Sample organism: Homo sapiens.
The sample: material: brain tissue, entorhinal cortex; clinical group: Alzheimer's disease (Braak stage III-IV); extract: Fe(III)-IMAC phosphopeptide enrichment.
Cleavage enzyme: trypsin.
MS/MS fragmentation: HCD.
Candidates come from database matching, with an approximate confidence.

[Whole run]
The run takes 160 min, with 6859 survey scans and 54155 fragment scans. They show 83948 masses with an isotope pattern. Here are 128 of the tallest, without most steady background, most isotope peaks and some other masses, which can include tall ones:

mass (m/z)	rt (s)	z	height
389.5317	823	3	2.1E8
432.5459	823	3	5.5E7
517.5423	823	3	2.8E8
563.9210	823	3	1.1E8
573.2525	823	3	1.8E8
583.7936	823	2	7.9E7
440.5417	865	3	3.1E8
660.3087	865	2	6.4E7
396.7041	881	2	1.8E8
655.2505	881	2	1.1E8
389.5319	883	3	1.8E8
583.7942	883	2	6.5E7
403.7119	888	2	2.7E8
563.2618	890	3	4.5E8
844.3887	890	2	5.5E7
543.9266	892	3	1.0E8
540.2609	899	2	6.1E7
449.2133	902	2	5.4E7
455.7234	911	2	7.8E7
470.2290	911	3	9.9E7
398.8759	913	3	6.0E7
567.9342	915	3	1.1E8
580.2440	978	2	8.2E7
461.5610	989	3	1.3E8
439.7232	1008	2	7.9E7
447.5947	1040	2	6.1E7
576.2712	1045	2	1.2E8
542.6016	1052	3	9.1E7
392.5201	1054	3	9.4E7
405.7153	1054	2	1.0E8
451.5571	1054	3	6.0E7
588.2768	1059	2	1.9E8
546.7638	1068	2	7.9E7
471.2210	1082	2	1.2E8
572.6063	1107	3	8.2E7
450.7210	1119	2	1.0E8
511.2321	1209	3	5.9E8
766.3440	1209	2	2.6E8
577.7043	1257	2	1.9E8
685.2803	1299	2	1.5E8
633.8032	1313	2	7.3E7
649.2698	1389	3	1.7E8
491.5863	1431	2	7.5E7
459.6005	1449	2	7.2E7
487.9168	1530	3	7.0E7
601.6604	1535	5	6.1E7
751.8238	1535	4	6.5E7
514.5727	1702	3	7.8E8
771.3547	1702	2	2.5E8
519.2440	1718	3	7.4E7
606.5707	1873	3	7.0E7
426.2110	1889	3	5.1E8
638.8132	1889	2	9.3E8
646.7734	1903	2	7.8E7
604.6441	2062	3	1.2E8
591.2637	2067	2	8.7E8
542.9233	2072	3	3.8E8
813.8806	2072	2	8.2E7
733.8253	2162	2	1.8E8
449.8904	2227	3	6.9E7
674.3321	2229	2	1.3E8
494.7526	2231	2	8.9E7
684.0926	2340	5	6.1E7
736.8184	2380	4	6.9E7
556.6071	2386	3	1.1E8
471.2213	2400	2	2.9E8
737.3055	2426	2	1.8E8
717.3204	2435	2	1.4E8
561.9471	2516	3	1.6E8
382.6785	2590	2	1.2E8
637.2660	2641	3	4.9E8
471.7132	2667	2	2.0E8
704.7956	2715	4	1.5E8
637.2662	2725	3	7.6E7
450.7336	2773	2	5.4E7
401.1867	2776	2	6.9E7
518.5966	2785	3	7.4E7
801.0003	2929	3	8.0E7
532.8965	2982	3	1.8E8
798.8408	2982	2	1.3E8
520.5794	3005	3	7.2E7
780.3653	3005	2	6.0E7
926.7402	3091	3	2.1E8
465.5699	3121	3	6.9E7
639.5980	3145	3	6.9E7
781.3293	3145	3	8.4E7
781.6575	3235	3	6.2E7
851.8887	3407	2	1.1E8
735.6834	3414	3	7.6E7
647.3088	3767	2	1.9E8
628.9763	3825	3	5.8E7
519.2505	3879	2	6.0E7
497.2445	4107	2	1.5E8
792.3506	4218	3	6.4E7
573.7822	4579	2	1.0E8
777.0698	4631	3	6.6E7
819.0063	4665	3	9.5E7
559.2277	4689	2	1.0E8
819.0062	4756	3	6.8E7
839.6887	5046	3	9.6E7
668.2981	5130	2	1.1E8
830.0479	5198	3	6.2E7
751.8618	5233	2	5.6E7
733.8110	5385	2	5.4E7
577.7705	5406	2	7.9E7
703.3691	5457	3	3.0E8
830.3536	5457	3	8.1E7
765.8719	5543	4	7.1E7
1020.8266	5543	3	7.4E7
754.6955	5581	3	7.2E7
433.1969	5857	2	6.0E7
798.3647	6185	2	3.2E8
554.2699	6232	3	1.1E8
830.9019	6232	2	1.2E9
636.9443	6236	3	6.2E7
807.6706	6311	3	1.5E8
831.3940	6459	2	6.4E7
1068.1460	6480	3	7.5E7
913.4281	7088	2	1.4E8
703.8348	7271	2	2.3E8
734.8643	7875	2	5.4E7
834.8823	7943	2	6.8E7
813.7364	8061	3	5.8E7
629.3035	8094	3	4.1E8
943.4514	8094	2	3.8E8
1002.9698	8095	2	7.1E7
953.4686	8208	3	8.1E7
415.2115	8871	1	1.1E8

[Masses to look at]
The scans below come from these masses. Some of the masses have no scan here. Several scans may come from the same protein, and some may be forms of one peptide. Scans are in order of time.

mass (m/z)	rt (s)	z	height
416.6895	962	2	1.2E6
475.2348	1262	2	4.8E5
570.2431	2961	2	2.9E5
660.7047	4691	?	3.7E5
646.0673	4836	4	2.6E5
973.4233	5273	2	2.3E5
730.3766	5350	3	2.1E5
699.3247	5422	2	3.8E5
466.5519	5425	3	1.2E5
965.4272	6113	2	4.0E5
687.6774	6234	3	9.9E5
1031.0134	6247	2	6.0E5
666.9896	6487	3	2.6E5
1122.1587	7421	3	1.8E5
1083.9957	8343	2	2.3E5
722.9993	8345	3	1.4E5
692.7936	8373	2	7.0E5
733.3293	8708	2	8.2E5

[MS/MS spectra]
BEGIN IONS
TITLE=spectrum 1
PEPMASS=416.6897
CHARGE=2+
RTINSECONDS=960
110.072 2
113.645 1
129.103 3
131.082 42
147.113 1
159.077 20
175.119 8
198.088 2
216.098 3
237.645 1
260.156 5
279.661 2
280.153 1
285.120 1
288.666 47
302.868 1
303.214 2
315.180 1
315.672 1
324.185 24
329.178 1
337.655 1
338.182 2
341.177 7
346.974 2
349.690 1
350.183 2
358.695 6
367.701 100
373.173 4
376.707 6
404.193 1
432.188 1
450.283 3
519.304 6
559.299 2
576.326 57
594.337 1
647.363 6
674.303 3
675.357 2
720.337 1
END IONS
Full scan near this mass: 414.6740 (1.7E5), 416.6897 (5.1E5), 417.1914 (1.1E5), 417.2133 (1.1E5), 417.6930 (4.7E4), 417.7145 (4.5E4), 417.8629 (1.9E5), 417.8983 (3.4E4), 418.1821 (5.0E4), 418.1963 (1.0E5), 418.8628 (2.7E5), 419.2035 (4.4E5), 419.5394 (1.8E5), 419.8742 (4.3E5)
Labelled peaks: 175.119: y1 | 303.214: y2 | 450.283: y3 | 674.303: y5 | 337.655: y5²⁺ | 373.173: y6²⁺ | 159.077: b2 | 216.098: b3 | 519.304: y4-H3PO4 | 260.156: y4-H3PO4²⁺ | 576.326: y5-H3PO4 | 288.666: y5-H3PO4²⁺ | 647.363: y6-H3PO4 | 324.185: y6-H3PO4²⁺ | 198.088: b3-H2O | 285.120: b4-H3PO4 | 432.188: b5-H3PO4 | 131.082: a2 | 367.701: p-H3PO4²⁺
Possible peptides:
  SAGS[Phospho]FKR (0.99)
Source protein: Neurofibromin (NF1, P21359)

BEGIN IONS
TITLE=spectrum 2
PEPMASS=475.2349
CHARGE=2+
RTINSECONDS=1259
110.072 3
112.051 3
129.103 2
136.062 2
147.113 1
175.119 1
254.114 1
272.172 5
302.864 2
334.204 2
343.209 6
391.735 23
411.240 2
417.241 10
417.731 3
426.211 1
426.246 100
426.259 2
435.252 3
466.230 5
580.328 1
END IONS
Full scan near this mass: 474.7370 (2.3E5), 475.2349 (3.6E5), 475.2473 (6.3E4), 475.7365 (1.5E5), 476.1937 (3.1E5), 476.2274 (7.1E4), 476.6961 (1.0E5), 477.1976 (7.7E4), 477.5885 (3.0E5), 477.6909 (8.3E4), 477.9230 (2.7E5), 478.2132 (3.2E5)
Labelled peaks: 175.119: y1 | 272.172: y2 | 343.209: y6²⁺ | 391.735: y7²⁺ | 411.240: y3-NH3 | 334.204: y6-H2O²⁺ | 254.114: b3-H3PO4 | 580.328: b6-H3PO4 | 426.246: p-H3PO4²⁺ | 466.230: p-H2O²⁺
Possible peptides:
  S[Phospho]PSGLRPR (0.98)
Source protein: Tuberin (TSC2, P49815)

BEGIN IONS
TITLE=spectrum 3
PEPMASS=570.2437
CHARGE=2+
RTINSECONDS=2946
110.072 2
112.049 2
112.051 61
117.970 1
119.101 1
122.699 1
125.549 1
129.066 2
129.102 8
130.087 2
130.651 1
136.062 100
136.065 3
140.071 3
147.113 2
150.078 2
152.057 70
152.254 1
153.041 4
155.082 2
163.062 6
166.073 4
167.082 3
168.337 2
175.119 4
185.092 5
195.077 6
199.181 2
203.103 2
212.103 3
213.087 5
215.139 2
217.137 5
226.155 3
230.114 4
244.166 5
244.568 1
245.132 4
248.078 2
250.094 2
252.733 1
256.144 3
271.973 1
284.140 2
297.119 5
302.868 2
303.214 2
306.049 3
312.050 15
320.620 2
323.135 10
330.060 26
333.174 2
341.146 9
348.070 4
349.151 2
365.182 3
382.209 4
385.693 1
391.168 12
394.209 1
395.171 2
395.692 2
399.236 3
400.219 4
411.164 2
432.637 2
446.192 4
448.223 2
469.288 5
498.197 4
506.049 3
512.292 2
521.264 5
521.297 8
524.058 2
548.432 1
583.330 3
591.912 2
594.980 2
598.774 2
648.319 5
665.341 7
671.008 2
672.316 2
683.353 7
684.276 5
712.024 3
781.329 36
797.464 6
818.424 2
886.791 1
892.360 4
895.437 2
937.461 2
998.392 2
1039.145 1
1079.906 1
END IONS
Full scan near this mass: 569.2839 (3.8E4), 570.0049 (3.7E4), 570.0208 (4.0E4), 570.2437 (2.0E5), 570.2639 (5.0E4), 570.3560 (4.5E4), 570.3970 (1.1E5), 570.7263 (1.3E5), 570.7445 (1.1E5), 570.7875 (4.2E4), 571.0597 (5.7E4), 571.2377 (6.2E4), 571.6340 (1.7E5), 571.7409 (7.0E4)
Labelled peaks: 147.113: y1 | 244.166: y2 | 411.164: y3 | 498.197: y4 | 684.276: y5 | 781.329: y6 | 391.168: y6²⁺ | 129.102: y1-H2O | 130.087: y1-NH3 | 226.155: y2-H2O | 400.219: y4-H3PO4 | 683.353: y6-H3PO4 | 892.360: y7-NH3 | 446.192: y7-H2O²⁺ | 213.087: b2-H2O | 341.146: b3-H2O | 203.103: a2
Possible peptides:
  ETQPWSS[Phospho]PK (0.95)
Source protein: Neurofibromin (NF1, P21359)

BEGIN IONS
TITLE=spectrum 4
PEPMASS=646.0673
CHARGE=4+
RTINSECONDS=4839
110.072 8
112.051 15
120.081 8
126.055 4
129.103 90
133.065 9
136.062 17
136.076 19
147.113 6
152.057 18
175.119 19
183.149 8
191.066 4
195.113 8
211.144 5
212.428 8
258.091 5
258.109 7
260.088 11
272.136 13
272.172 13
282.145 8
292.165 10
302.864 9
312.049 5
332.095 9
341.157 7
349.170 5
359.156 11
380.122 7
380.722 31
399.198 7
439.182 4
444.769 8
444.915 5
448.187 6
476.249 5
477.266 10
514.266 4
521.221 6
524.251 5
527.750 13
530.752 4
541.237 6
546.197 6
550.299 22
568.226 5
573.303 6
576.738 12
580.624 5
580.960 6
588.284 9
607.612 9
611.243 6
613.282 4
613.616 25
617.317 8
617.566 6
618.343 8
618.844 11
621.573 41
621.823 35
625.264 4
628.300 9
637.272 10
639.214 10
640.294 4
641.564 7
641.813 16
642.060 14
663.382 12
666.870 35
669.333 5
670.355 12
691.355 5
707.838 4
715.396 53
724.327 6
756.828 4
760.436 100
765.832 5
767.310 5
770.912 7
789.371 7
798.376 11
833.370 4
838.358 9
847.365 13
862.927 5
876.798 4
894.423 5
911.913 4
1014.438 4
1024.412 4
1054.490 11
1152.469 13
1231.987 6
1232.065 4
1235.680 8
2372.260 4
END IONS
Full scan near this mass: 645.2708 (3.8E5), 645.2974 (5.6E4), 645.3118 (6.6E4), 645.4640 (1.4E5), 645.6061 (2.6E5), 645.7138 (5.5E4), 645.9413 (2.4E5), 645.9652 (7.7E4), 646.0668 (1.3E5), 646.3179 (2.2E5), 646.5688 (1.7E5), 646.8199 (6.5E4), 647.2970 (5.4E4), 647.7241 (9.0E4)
Labelled peaks: 175.119: y1 | 550.299: y4 | 663.382: y5 | 760.436: y6 | 380.722: y6²⁺ | 444.769: y7²⁺ | 1235.680: y10 | 618.343: y10²⁺ | 666.870: y11²⁺ | 444.915: y11³⁺ | 715.396: y12²⁺ | 477.266: y12³⁺ | 272.136: b2 | 639.214: b5 | 767.310: b6 | 448.187: b7²⁺ | 1024.412: b8 | 1152.469: b9 | 576.738: b9²⁺ | 625.264: b10²⁺ | 765.832: b13²⁺ | 847.365: b14²⁺ | 640.294: b16³⁺ | 770.912: y13-NH3²⁺ | 341.157: b3-H3PO4 | 541.237: b5-H3PO4 | 669.333: b6-H3PO4 | 399.198: b7-H3PO4²⁺ | 439.182: b7-H2O²⁺ | 1054.490: b9-H3PO4 | 527.750: b9-H3PO4²⁺ | 568.226: b9-NH3²⁺ | 756.828: b13-H2O²⁺ | 798.376: b14-H3PO4²⁺ | 838.358: b14-H2O²⁺ | 621.573: p-H3PO4⁴⁺ | 641.564: p-H2O⁴⁺ | 641.813: p-NH3⁴⁺ | 183.149: internal-PL-CO | 195.113: internal-PP | 211.144: internal-PL | 258.109: internal-QE | 282.145: internal-PPS | 292.165: internal-YK | 476.249: internal-PSYK | 514.266: internal-KQEQ | 573.303: internal-PPSYK | 670.355: internal-PPPSYK | 120.081: immonium F | 136.076: immonium Y | 618.844: y10²⁺ 13C | 621.823: p-H3PO4⁴⁺ 13C | 642.060: p-NH3⁴⁺ 13C
Possible peptides:
  RDS[Phospho]AEKQEQPPPSYKPLFLDR (0.99)
Source protein: Proline-rich protein 7 (PRR7, Q8TB68)

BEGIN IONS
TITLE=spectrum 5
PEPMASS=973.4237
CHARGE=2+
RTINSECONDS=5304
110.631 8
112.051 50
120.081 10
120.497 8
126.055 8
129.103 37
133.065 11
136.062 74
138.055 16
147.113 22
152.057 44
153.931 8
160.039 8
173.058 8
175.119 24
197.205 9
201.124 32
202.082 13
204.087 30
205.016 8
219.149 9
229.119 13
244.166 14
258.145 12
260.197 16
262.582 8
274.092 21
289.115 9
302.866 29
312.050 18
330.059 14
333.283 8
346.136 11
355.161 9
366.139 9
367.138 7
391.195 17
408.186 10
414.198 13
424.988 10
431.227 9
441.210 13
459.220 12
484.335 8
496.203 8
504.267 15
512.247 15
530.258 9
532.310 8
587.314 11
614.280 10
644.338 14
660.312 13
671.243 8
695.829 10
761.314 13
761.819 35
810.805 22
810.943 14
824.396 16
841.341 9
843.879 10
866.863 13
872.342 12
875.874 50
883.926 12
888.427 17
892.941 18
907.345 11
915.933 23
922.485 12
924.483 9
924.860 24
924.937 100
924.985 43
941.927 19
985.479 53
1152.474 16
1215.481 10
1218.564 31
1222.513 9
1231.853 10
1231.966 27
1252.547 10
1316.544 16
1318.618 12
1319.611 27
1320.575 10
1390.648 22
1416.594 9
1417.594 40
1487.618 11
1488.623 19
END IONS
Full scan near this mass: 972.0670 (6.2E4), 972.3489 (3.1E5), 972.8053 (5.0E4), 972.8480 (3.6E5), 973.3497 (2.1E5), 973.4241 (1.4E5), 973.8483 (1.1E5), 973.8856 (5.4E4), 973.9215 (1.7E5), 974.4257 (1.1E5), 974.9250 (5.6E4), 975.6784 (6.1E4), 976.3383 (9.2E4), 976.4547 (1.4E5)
Labelled peaks: 175.119: y1 | 391.195: y3 | 587.314: y5 | 644.338: y6 | 888.427: y8 | 985.479: y9 | 1152.474: y10 | 1416.594: y12 | 1487.618: y13 | 202.082: b2 | 289.115: b3 | 346.136: b4 | 459.220: b5 | 530.258: b6 | 1318.618: y12-H3PO4 | 441.210: b5-H2O | 512.247: b6-H2O | 614.280: b7-NH3 | 431.227: a5 | 1488.623: y13 13C
Possible peptides:
  SNSGLATYS[Phospho]PPM[Oxidation]GPVSER (0.98)
Source protein: Neurofibromin (NF1, P21359)

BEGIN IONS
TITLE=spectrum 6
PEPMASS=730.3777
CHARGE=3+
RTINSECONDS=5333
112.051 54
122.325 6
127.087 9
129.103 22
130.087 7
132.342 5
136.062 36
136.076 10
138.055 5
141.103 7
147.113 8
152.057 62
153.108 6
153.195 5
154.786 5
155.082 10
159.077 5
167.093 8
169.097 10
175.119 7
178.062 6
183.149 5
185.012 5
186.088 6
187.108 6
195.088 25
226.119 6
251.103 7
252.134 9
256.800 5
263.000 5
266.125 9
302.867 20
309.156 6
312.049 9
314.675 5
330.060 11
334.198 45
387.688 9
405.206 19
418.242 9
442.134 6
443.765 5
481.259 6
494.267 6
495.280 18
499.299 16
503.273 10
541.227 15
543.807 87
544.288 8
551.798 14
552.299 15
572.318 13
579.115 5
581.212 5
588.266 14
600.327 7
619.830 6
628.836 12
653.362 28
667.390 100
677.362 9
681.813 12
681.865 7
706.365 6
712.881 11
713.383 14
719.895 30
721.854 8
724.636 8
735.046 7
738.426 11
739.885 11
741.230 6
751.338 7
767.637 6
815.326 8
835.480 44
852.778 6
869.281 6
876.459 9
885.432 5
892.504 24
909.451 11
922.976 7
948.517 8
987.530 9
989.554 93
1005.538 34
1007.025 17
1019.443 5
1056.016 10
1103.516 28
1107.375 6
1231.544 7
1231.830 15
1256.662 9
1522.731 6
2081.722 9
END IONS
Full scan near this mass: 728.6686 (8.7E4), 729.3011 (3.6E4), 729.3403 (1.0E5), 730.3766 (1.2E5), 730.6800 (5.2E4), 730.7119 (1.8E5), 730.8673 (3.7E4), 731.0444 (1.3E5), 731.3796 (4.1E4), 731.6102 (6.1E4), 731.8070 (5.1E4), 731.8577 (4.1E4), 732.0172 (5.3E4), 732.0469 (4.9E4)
Labelled peaks: 175.119: y1 | 499.299: y5 | 667.390: y7 | 334.198: y7²⁺ | 738.426: y8 | 835.480: y9 | 418.242: y9²⁺ | 892.504: y10 | 989.554: y11 | 495.280: y11²⁺ | 543.807: y12²⁺ | 572.318: y13²⁺ | 719.895: y16²⁺ | 751.338: b7 | 1103.516: b11 | 1522.731: b16 | 653.362: b7-H3PO4 | 948.517: b10-H3PO4 | 1005.538: b11-H3PO4 | 503.273: b11-H3PO4²⁺ | 551.798: b12-H3PO4²⁺ | 600.327: b13-H3PO4²⁺ | 1256.662: b14-H3PO4 | 628.836: b14-H3PO4²⁺ | 677.362: b15-H3PO4²⁺ | 712.881: b16-H3PO4²⁺ | 127.087: internal-GP-CO | 141.103: internal-PA-CO | 155.082: internal-GP | 159.077: internal-TG | 169.097: internal-PA | 226.119: internal-GPA | 252.134: internal-GPP | 309.156: internal-GPPG | 552.299: b12-H3PO4²⁺ 13C | 713.383: b16-H3PO4²⁺ 13C
Possible peptides:
  KTSGPLS[Phospho]PPTGPPGPAPAGPAVR (0.60)
  KTS[Phospho]GPLSPPTGPPGPAPAGPAVR (0.20)
  KT[Phospho]SGPLSPPTGPPGPAPAGPAVR (0.15)
Source protein: Tuberin (TSC2, P49815)

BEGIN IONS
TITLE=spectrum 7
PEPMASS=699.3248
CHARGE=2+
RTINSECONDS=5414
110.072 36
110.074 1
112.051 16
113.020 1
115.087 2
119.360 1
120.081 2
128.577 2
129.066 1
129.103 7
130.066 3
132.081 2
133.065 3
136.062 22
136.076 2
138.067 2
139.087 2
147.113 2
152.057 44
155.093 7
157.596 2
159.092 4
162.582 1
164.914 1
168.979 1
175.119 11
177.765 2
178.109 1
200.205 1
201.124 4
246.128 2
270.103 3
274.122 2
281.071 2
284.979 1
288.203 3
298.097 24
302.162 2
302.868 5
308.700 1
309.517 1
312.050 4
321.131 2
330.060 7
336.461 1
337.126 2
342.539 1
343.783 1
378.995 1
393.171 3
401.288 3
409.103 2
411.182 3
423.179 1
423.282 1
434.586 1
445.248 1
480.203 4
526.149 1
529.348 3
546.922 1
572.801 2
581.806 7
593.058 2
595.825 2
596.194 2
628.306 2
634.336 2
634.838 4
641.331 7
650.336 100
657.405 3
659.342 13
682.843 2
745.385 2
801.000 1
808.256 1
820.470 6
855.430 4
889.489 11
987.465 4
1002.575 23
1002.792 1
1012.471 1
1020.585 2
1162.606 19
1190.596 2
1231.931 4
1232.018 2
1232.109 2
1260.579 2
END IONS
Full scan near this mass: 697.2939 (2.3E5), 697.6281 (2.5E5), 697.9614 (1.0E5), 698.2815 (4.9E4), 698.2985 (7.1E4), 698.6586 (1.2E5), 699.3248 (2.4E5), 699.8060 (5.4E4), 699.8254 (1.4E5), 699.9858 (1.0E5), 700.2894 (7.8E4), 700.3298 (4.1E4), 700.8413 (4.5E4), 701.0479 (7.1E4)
Labelled peaks: 175.119: y1 | 288.203: y2 | 401.288: y3 | 529.348: y4 | 657.405: y5 | 820.470: y6 | 987.465: y7 | 1260.579: y9 | 298.097: b2 | 411.182: b3 | 889.489: y7-H3PO4 | 445.248: y7-H3PO4²⁺ | 1002.575: y8-H3PO4 | 1162.606: y9-H3PO4 | 581.806: y9-H3PO4²⁺ | 393.171: b3-H2O | 480.203: b4-H3PO4 | 1012.471: b8-H3PO4 | 270.103: a2 | 650.336: p-H3PO4²⁺ | 246.128: internal-C[Carbamidomethyl]L-CO | 274.122: internal-C[Carbamidomethyl]L | 110.072: immonium H | 136.076: immonium Y
Possible peptides:
  HC[Carbamidomethyl]LS[Phospho]YQQLLR (0.99)
Source protein: 3-hydroxy-3-methylglutaryl-CoA lyase, cytoplasmic (HMGCLL1, Q8TB92)

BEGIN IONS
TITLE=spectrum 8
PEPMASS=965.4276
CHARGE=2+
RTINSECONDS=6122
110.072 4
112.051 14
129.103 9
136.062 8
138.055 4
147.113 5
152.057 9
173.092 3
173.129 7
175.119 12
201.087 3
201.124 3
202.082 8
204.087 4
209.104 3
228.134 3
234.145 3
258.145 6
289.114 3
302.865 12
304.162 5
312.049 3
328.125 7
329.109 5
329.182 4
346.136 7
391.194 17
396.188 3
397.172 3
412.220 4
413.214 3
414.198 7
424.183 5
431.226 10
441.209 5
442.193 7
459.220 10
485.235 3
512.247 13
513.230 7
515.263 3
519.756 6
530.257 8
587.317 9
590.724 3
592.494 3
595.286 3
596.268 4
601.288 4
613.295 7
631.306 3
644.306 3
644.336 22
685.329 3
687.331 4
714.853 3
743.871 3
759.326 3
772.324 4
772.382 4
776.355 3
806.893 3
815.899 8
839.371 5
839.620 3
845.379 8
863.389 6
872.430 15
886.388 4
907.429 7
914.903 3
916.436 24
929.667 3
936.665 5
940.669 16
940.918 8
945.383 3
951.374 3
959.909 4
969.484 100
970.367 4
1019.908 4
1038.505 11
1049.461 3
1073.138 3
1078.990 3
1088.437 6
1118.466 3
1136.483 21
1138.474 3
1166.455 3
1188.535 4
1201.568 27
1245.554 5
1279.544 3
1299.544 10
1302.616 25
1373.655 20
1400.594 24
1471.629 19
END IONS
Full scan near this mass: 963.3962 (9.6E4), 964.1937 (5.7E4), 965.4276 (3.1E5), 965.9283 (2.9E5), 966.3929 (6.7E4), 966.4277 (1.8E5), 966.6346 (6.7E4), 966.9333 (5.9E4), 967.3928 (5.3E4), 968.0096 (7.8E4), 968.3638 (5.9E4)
Compared with scan 5, the neutral mass is about 15.99 Da lighter. Shared peaks include scan 5's b3, b4, b5, b6, y1, y3, y5 and y6. Moved by the same mass: that scan's y8 to 872.430, y9 to 969.484, y10 to 1136.483, y12 to 1400.594, y13 to 1471.629.
Labelled peaks: 175.119: y1 | 304.162: y2 | 391.194: y3 | 587.317: y5 | 644.336: y6 | 872.430: y8 | 969.484: y9 | 1136.483: y10 | 1299.544: y11 | 1400.594: y12 | 1471.629: y13 | 202.082: b2 | 289.114: b3 | 346.136: b4 | 459.220: b5 | 530.257: b6 | 631.306: b7 | 1038.505: y10-H3PO4 | 1118.466: y10-H2O | 519.756: y10-H3PO4²⁺ | 1201.568: y11-H3PO4 | 601.288: y11-H3PO4²⁺ | 1302.616: y12-H3PO4 | 1373.655: y13-H3PO4 | 687.331: y13-H3PO4²⁺ | 743.871: y14-H3PO4²⁺ | 772.382: y15-H3PO4²⁺ | 815.899: y16-H3PO4²⁺ | 328.125: b4-H2O | 329.109: b4-NH3 | 441.209: b5-H2O | 442.193: b5-NH3 | 512.247: b6-H2O | 513.230: b6-NH3 | 613.295: b7-H2O | 776.355: b8-H2O | 863.389: b9-H3PO4 | 1188.535: b12-H3PO4 | 1245.554: b13-H3PO4 | 431.226: a5 | 916.436: p-H3PO4²⁺ | 173.092: internal-AT | 258.145: internal-SGL | 329.182: internal-SGLA
Possible peptides:
  SNSGLATYS[Phospho]PPMGPVSER (0.99)
Source protein: Neurofibromin (NF1, P21359)

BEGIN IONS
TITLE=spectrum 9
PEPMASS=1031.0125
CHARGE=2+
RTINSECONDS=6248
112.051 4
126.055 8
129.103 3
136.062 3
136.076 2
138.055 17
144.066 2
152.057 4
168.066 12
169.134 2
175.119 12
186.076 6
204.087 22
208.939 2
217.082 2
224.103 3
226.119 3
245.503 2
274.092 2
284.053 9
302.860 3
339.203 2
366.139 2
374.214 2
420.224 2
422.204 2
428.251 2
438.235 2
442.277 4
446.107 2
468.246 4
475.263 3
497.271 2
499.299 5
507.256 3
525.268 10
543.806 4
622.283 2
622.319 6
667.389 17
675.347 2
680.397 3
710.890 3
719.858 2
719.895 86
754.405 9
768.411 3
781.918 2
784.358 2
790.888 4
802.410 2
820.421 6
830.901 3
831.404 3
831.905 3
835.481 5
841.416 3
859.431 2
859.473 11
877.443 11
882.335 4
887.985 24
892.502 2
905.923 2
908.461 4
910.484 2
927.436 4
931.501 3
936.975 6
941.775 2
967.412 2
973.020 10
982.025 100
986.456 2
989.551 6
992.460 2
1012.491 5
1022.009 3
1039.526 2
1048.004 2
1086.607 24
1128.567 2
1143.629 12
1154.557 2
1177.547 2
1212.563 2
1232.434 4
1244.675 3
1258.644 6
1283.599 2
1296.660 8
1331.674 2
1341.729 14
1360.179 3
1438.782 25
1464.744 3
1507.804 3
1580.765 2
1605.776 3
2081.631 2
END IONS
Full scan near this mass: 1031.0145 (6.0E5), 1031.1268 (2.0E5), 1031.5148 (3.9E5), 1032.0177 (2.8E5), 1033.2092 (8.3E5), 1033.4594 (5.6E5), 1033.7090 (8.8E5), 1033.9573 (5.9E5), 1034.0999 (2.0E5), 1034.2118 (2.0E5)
Labelled peaks: 175.119: y1 | 442.277: y4 | 499.299: y5 | 667.389: y7 | 835.481: y9 | 892.502: y10 | 989.551: y11 | 1086.607: y12 | 543.806: y12²⁺ | 1143.629: y13 | 1244.675: y14 | 1341.729: y15 | 1438.782: y16 | 719.895: y16²⁺ | 1605.776: y17 | 908.461: y19²⁺ | 936.975: y20²⁺ | 710.890: y16-H2O²⁺ | 1507.804: y17-H3PO4 | 754.405: y17-H3PO4²⁺ | 859.473: y19-H3PO4²⁺ | 887.985: y20-H3PO4²⁺ | 931.501: y21-H3PO4²⁺ | 438.235: b5-H2O | 525.268: b6-H3PO4 | 622.319: b7-H3PO4 | 820.421: b9-H3PO4 | 877.443: b10-H3PO4 | 1128.567: b13-H3PO4 | 1296.660: b15-H3PO4 | 1464.744: b17-H3PO4 | 982.025: p-H3PO4²⁺ | 1022.009: p-H2O²⁺ | 226.119: internal-GPA | 420.224: internal-PPGPA | 507.256: internal-PTGPPG
Possible peptides:
  TSGPLS[Phospho]PPTGPPGPAPAGPAVR (0.99)
Source protein: Tuberin (TSC2, P49815)

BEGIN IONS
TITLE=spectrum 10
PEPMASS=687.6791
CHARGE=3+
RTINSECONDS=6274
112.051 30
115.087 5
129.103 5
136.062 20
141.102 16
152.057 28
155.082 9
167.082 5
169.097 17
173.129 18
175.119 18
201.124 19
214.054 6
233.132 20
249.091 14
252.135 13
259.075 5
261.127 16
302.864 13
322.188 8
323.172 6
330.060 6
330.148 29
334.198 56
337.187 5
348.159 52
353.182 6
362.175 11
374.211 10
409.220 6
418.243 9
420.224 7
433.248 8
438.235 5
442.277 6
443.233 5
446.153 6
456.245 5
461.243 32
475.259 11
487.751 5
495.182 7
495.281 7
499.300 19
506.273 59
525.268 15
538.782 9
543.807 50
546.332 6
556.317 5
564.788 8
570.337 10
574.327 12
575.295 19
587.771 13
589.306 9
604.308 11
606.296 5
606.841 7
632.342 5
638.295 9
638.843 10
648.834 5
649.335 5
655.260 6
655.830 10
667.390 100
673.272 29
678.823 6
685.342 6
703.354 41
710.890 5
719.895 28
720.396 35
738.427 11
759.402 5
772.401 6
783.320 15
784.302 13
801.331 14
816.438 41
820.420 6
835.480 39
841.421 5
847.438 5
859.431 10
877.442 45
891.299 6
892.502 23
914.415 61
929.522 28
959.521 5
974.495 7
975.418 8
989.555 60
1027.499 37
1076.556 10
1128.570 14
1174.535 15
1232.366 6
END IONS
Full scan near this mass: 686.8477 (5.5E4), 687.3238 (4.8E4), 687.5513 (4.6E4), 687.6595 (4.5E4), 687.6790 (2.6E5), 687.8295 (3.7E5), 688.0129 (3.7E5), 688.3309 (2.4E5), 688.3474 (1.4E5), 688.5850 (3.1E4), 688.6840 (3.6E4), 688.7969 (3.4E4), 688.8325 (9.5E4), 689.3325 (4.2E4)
The same neutral mass as scan 9, at another charge and at about the same time. Recurring here: scan 9's y4, y5, y7, y9, y10, y11, y12²⁺ and y16²⁺.
Labelled peaks: 175.119: y1 | 442.277: y4 | 499.300: y5 | 570.337: y6 | 667.390: y7 | 334.198: y7²⁺ | 738.427: y8 | 835.480: y9 | 418.243: y9²⁺ | 892.502: y10 | 989.555: y11 | 495.281: y11²⁺ | 543.807: y12²⁺ | 719.895: y16²⁺ | 456.245: b5 | 975.418: b10 | 710.890: y16-H2O²⁺ | 438.235: b5-H2O | 525.268: b6-H3PO4 | 820.420: b9-H3PO4 | 877.442: b10-H3PO4 | 974.495: b11-H3PO4 | 1128.570: b13-H3PO4 | 252.135: internal-GPP | 323.172: internal-PGPA | 337.187: internal-PAPA | 353.182: internal-PPTG | 420.224: internal-PPGPA | 720.396: y16²⁺ 13C
Possible peptides:
  TSGPLS[Phospho]PPTGPPGPAPAGPAVR (0.80)
  T[Phospho]SGPLSPPTGPPGPAPAGPAVR (0.10)
  TS[Phospho]GPLSPPTGPPGPAPAGPAVR (0.05)
Source protein: Tuberin (TSC2, P49815)

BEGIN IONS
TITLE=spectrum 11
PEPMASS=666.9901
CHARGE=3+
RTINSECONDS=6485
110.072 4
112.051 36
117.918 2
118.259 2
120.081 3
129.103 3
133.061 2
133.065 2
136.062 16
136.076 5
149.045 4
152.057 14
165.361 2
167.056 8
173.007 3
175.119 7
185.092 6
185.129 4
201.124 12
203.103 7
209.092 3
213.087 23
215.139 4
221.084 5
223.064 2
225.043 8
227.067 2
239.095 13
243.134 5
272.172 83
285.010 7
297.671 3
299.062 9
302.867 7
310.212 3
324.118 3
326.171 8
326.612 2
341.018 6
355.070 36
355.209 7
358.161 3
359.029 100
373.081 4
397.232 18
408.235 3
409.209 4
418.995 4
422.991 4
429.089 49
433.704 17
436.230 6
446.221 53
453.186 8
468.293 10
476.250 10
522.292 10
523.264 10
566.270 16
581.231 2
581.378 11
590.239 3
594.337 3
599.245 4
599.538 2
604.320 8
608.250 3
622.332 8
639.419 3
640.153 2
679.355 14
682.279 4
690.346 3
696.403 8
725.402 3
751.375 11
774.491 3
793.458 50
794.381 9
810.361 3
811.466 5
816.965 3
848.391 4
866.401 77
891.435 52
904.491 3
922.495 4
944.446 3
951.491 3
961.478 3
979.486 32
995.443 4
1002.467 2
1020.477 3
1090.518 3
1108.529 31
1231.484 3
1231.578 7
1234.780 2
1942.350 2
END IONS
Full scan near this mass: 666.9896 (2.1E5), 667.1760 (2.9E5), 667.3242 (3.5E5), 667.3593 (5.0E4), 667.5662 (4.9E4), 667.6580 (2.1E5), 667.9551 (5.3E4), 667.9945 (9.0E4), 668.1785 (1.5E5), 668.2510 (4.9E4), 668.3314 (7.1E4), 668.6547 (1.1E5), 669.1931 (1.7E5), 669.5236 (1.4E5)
Labelled peaks: 175.119: y1 | 272.172: y2 | 453.186: y3 | 566.270: y4 | 679.355: y5 | 794.381: y6 | 891.435: y7 | 446.221: y7²⁺ | 1020.477: y8 | 185.129: b2 | 436.230: b4 | 523.264: b5 | 622.332: b6 | 751.375: b7 | 866.401: b8 | 433.704: b8²⁺ | 979.486: b9 | 1108.529: b10 | 355.209: y3-H3PO4 | 468.293: y4-H3PO4 | 581.378: y5-H3PO4 | 696.403: y6-H3PO4 | 793.458: y7-H3PO4 | 397.232: y7-H3PO4²⁺ | 922.495: y8-H3PO4 | 1002.467: y8-H2O | 604.320: b6-H2O | 848.391: b8-H2O | 961.478: b9-H2O | 1090.518: b10-H2O | 408.235: a4 | 594.337: a6 | 951.491: a9 | 185.092: internal-PD-CO | 213.087: internal-PD | 215.139: internal-IE-CO | 243.134: internal-IE | 326.171: internal-PDL | 358.161: internal-EDI | 110.072: immonium H
Possible peptides:
  ALNHSVEDIEPDLLT[Phospho]PR (0.99)
Source protein: Zinc finger CCCH domain-containing protein 7A (ZC3H7A, Q8IWR0)

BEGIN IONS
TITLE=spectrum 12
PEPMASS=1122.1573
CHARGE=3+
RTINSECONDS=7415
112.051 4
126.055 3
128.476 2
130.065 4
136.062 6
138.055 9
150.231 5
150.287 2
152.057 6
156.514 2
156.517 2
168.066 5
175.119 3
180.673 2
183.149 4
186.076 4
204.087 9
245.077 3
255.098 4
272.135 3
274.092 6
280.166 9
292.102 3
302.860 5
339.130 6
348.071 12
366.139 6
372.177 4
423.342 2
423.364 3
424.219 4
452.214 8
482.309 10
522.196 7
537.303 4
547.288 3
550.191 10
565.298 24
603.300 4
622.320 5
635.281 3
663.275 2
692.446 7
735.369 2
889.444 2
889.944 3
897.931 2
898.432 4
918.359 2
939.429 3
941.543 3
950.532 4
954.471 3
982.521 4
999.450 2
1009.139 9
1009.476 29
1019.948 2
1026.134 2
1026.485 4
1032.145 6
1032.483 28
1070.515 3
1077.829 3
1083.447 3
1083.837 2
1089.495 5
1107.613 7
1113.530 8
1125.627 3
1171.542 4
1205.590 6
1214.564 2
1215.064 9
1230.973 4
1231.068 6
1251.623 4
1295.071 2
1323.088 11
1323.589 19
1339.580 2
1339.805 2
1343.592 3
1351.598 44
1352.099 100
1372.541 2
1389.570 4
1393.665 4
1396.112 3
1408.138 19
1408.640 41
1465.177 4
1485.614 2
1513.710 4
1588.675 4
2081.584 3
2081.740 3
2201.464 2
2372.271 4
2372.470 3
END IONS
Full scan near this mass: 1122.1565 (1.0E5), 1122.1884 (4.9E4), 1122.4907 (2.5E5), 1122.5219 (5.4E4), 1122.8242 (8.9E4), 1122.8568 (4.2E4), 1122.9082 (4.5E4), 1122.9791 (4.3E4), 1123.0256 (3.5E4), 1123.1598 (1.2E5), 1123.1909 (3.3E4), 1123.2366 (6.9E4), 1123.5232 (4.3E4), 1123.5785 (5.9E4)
Labelled peaks: 175.119: y1 | 482.309: y4 | 692.446: y6 | 950.532: y8 | 1251.623: y11 | 897.931: y15²⁺ | 954.471: y16²⁺ | 1113.530: y20²⁺ | 1214.564: y22²⁺ | 1323.088: y24²⁺ | 1351.598: y25²⁺ | 1408.138: y26²⁺ | 1009.139: y28³⁺ | 550.191: b5 | 663.275: b6 | 339.130: b4-H3PO4 | 452.214: b5-H3PO4 | 565.298: b6-H3PO4 | 622.320: b7-H3PO4 | 522.196: a5 | 635.281: a6 | 1089.495: p-H3PO4³⁺ | 898.432: y15²⁺ 13C | 1009.476: y28³⁺ 13C | 1323.589: y24²⁺ 13C | 1352.099: y25²⁺ 13C | 1408.640: y26²⁺ 13C
Possible peptides:
  DGS[Phospho]PLLGGC[Carbamidomethyl]SDSSGSLREEEGEDEEPLPPLR (0.90)
Source protein: Junctophilin-4 (JPH4, Q96JJ6)

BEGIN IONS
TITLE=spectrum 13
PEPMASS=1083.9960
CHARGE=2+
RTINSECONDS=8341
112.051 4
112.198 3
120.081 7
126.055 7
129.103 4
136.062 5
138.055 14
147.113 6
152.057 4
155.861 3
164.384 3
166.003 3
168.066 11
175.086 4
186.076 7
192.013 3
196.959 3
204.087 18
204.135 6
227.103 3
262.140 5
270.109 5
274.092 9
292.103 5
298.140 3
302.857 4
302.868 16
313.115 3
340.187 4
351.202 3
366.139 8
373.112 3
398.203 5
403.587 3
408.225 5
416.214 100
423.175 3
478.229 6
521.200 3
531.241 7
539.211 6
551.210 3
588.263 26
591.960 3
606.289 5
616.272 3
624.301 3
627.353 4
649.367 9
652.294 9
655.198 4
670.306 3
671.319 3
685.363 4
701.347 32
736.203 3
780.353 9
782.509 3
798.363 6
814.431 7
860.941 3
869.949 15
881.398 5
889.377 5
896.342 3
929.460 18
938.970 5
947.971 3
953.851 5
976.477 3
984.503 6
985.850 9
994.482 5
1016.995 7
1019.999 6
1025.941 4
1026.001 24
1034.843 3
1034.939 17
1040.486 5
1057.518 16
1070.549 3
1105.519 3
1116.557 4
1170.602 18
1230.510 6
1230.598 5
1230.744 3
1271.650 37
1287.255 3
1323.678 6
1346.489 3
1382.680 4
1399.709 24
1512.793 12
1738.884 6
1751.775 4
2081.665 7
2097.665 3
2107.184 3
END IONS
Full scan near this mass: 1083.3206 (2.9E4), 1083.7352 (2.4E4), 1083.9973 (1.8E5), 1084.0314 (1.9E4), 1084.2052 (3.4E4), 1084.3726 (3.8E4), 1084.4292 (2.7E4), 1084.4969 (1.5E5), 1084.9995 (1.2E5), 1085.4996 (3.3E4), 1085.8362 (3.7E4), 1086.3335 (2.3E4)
Labelled peaks: 147.113: y1 | 262.140: y2 | 416.214: y4 | 531.241: y5 | 588.263: y6 | 701.347: y7 | 814.431: y8 | 929.460: y9 | 1057.518: y10 | 1170.602: y11 | 1271.650: y12 | 1399.709: y13 | 1512.793: y14 | 1738.884: y16 | 869.949: y16²⁺ | 655.198: b6 | 896.342: b8 | 1751.775: b16 | 129.103: y1-H2O | 398.203: y4-H2O | 1040.486: y10-NH3 | 1382.680: y13-NH3 | 860.941: y16-H2O²⁺ | 947.971: y18-H2O²⁺ | 670.306: b7-H3PO4 | 798.363: b8-H3PO4 | 227.103: internal-PE | 270.109: internal-GDP | 340.187: internal-PEL
Possible peptides:
  S[Phospho]SSSPELQTLQDILGDPGDK (0.45)
  SSSS[Phospho]PELQTLQDILGDPGDK (0.45)
  SSS[Phospho]SPELQTLQDILGDPGDK (0.10)
Source protein: Tuberin (TSC2, P49815)

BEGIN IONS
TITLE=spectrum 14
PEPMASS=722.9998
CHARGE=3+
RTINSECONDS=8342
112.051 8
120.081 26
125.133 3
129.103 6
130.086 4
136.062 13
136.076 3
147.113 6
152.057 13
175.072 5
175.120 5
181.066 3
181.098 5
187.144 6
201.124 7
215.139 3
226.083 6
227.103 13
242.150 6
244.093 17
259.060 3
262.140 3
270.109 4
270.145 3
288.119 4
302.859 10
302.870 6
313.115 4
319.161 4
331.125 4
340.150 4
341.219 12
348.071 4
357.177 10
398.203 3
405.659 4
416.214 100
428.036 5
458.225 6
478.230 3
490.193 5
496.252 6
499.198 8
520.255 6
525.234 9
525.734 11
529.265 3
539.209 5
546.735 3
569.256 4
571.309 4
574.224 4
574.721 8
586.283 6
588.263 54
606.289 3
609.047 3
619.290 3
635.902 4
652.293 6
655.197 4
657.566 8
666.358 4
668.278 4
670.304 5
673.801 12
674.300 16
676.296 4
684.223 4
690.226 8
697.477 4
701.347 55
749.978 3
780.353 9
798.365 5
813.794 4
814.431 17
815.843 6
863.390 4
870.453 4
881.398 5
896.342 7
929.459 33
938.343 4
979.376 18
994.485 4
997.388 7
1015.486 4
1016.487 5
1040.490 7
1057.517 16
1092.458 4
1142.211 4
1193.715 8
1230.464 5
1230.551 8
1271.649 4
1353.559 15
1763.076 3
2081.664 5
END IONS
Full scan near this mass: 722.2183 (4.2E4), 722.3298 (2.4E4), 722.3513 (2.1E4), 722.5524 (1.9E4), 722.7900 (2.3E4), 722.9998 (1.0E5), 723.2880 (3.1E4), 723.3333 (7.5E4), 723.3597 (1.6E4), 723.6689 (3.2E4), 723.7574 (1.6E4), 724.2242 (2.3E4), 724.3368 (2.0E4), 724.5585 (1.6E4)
Labelled peaks: 147.113: y1 | 262.140: y2 | 319.161: y3 | 416.214: y4 | 588.263: y6 | 701.347: y7 | 814.431: y8 | 929.459: y9 | 1057.517: y10 | 529.265: y10²⁺ | 1271.649: y12 | 655.197: b6 | 896.342: b8 | 997.388: b9 | 1353.559: b12 | 129.103: y1-H2O | 130.086: y1-NH3 | 398.203: y4-H2O | 1040.490: y10-NH3 | 520.255: y10-H2O²⁺ | 244.093: b3-H3PO4 | 331.125: b4-H3PO4 | 670.304: b7-H3PO4 | 798.365: b8-H3PO4 | 979.376: b9-H2O | 1092.458: b10-H2O | 175.072: internal-SS | 187.144: internal-TL-CO | 215.139: internal-TL | 227.103: internal-PE | 242.150: internal-LQ | 270.109: internal-GDP | 357.177: internal-LQD | 458.225: internal-TLQD
Possible peptides:
  S[Phospho]SSSPELQTLQDILGDPGDK (0.35)
  SSSS[Phospho]PELQTLQDILGDPGDK (0.35)
  SSS[Phospho]SPELQTLQDILGDPGDK (0.20)
Source protein: Tuberin (TSC2, P49815)

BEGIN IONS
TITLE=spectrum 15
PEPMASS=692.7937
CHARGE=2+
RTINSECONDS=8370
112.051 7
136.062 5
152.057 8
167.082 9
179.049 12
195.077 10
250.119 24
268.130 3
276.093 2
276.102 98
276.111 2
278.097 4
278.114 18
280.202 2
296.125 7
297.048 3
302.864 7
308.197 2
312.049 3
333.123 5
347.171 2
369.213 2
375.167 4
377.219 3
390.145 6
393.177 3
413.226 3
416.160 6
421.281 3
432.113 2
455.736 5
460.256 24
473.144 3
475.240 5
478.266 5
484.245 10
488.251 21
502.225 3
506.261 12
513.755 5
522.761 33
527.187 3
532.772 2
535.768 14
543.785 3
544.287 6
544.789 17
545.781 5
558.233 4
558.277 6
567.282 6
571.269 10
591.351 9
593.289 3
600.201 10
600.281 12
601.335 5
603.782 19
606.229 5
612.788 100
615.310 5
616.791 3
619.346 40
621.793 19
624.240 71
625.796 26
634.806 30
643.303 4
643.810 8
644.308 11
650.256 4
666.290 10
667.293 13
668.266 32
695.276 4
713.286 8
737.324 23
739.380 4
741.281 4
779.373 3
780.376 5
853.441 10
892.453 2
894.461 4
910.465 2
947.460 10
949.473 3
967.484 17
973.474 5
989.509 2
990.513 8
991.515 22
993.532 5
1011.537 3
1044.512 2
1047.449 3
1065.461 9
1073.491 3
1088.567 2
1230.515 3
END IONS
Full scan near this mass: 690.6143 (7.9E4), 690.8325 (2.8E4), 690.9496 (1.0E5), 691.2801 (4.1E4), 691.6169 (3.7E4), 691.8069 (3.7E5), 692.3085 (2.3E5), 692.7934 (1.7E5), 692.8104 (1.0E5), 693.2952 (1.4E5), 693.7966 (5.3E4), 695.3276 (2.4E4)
Labelled peaks: -
Possible peptides: no confident match

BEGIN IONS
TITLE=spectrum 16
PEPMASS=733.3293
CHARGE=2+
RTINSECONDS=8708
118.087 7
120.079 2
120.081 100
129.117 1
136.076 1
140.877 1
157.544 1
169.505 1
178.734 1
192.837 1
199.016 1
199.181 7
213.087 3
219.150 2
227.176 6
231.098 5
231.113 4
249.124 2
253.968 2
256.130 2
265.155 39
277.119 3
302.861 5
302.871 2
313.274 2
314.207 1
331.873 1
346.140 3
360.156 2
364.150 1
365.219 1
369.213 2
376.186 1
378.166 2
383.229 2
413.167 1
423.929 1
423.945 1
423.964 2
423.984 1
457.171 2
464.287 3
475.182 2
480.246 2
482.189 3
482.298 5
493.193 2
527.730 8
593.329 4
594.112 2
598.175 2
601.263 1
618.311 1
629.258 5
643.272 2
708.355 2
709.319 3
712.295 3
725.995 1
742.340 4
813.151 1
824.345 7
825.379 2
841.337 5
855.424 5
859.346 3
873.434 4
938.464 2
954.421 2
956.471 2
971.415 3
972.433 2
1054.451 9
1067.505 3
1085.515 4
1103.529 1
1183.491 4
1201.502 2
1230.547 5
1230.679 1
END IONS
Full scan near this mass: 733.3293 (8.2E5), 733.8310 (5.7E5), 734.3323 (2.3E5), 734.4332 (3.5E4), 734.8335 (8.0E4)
Labelled peaks: 118.087: y1 | 265.155: y2 | 227.176: b2 | 314.207: b3 | 709.319: b6 | 824.345: b7 | 971.415: b8 | 1201.502: b10 | 376.186: y3-H2O | 383.229: b4-H3PO4 | 482.298: b5-H3PO4 | 873.434: b8-H3PO4 | 1054.451: b9-H2O | 1103.529: b10-H3PO4 | 1183.491: b10-H2O | 199.181: a2 | 213.087: internal-TE-H2O | 231.098: internal-TE | 231.113: internal-FT-H2O | 249.124: internal-FT | 277.119: internal-EF | 346.140: internal-DFT-H2O | 360.156: internal-FTE-H2O | 364.150: internal-DFT | 378.166: internal-FTE | 493.193: internal-EDFT | 120.081: immonium F
Possible peptides:
  LISS[Phospho]VEDFTEFV (0.95)
Source protein: Tuberin (TSC2, P49815)

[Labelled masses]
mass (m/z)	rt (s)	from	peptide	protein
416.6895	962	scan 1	SAGS[Phospho]FKR	NF1
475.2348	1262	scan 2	S[Phospho]PSGLRPR	TSC2
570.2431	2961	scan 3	ETQPWSS[Phospho]PK	NF1
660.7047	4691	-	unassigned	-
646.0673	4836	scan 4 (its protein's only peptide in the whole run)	RDS[Phospho]AEKQEQPPPSYKPLFLDR	PRR7 (rests on one peptide)
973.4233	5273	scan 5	SNSGLATYS[Phospho]PPM[Oxidation]GPVSER	NF1
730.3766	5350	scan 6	KTSGPLS[Phospho]PPTGPPGPAPAGPAVR (site uncertain)	TSC2
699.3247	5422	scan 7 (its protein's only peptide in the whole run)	HC[Carbamidomethyl]LS[Phospho]YQQLLR	HMGCLL1 (rests on one peptide)
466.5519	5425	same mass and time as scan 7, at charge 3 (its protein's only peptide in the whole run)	HC[Carbamidomethyl]LS[Phospho]YQQLLR	HMGCLL1 (rests on one peptide)
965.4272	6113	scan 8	SNSGLATYS[Phospho]PPMGPVSER	NF1
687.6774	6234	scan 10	TSGPLS[Phospho]PPTGPPGPAPAGPAVR (site uncertain)	TSC2
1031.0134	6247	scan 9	TSGPLS[Phospho]PPTGPPGPAPAGPAVR	TSC2
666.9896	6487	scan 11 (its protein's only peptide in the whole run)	ALNHSVEDIEPDLLT[Phospho]PR	ZC3H7A (rests on one peptide)
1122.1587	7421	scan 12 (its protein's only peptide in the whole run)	DGS[Phospho]PLLGGC[Carbamidomethyl]SDSSGSLREEEGEDEEPLPPLR	JPH4 (rests on one peptide)
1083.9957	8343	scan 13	S[Phospho]SSSPELQTLQDILGDPGDK (site uncertain)	TSC2
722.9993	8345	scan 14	S[Phospho]SSSPELQTLQDILGDPGDK (site uncertain)	TSC2
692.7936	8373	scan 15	unassigned	-
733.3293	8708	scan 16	LISS[Phospho]VEDFTEFV	TSC2

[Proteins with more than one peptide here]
- Scans 1, 3, 5 and 8: 3 peptides of Neurofibromin (NF1, P21359). These scans cover residues 856-873, 2490-2498 and 2826-2832 of its 2839 residues.
- Scans 2, 6, 9, 10, 13, 14 and 16: 5 peptides of Tuberin (TSC2, P49815). These scans cover residues 658-680, 1385-1404, 1452-1459 and 1796-1807 of its 1807 residues.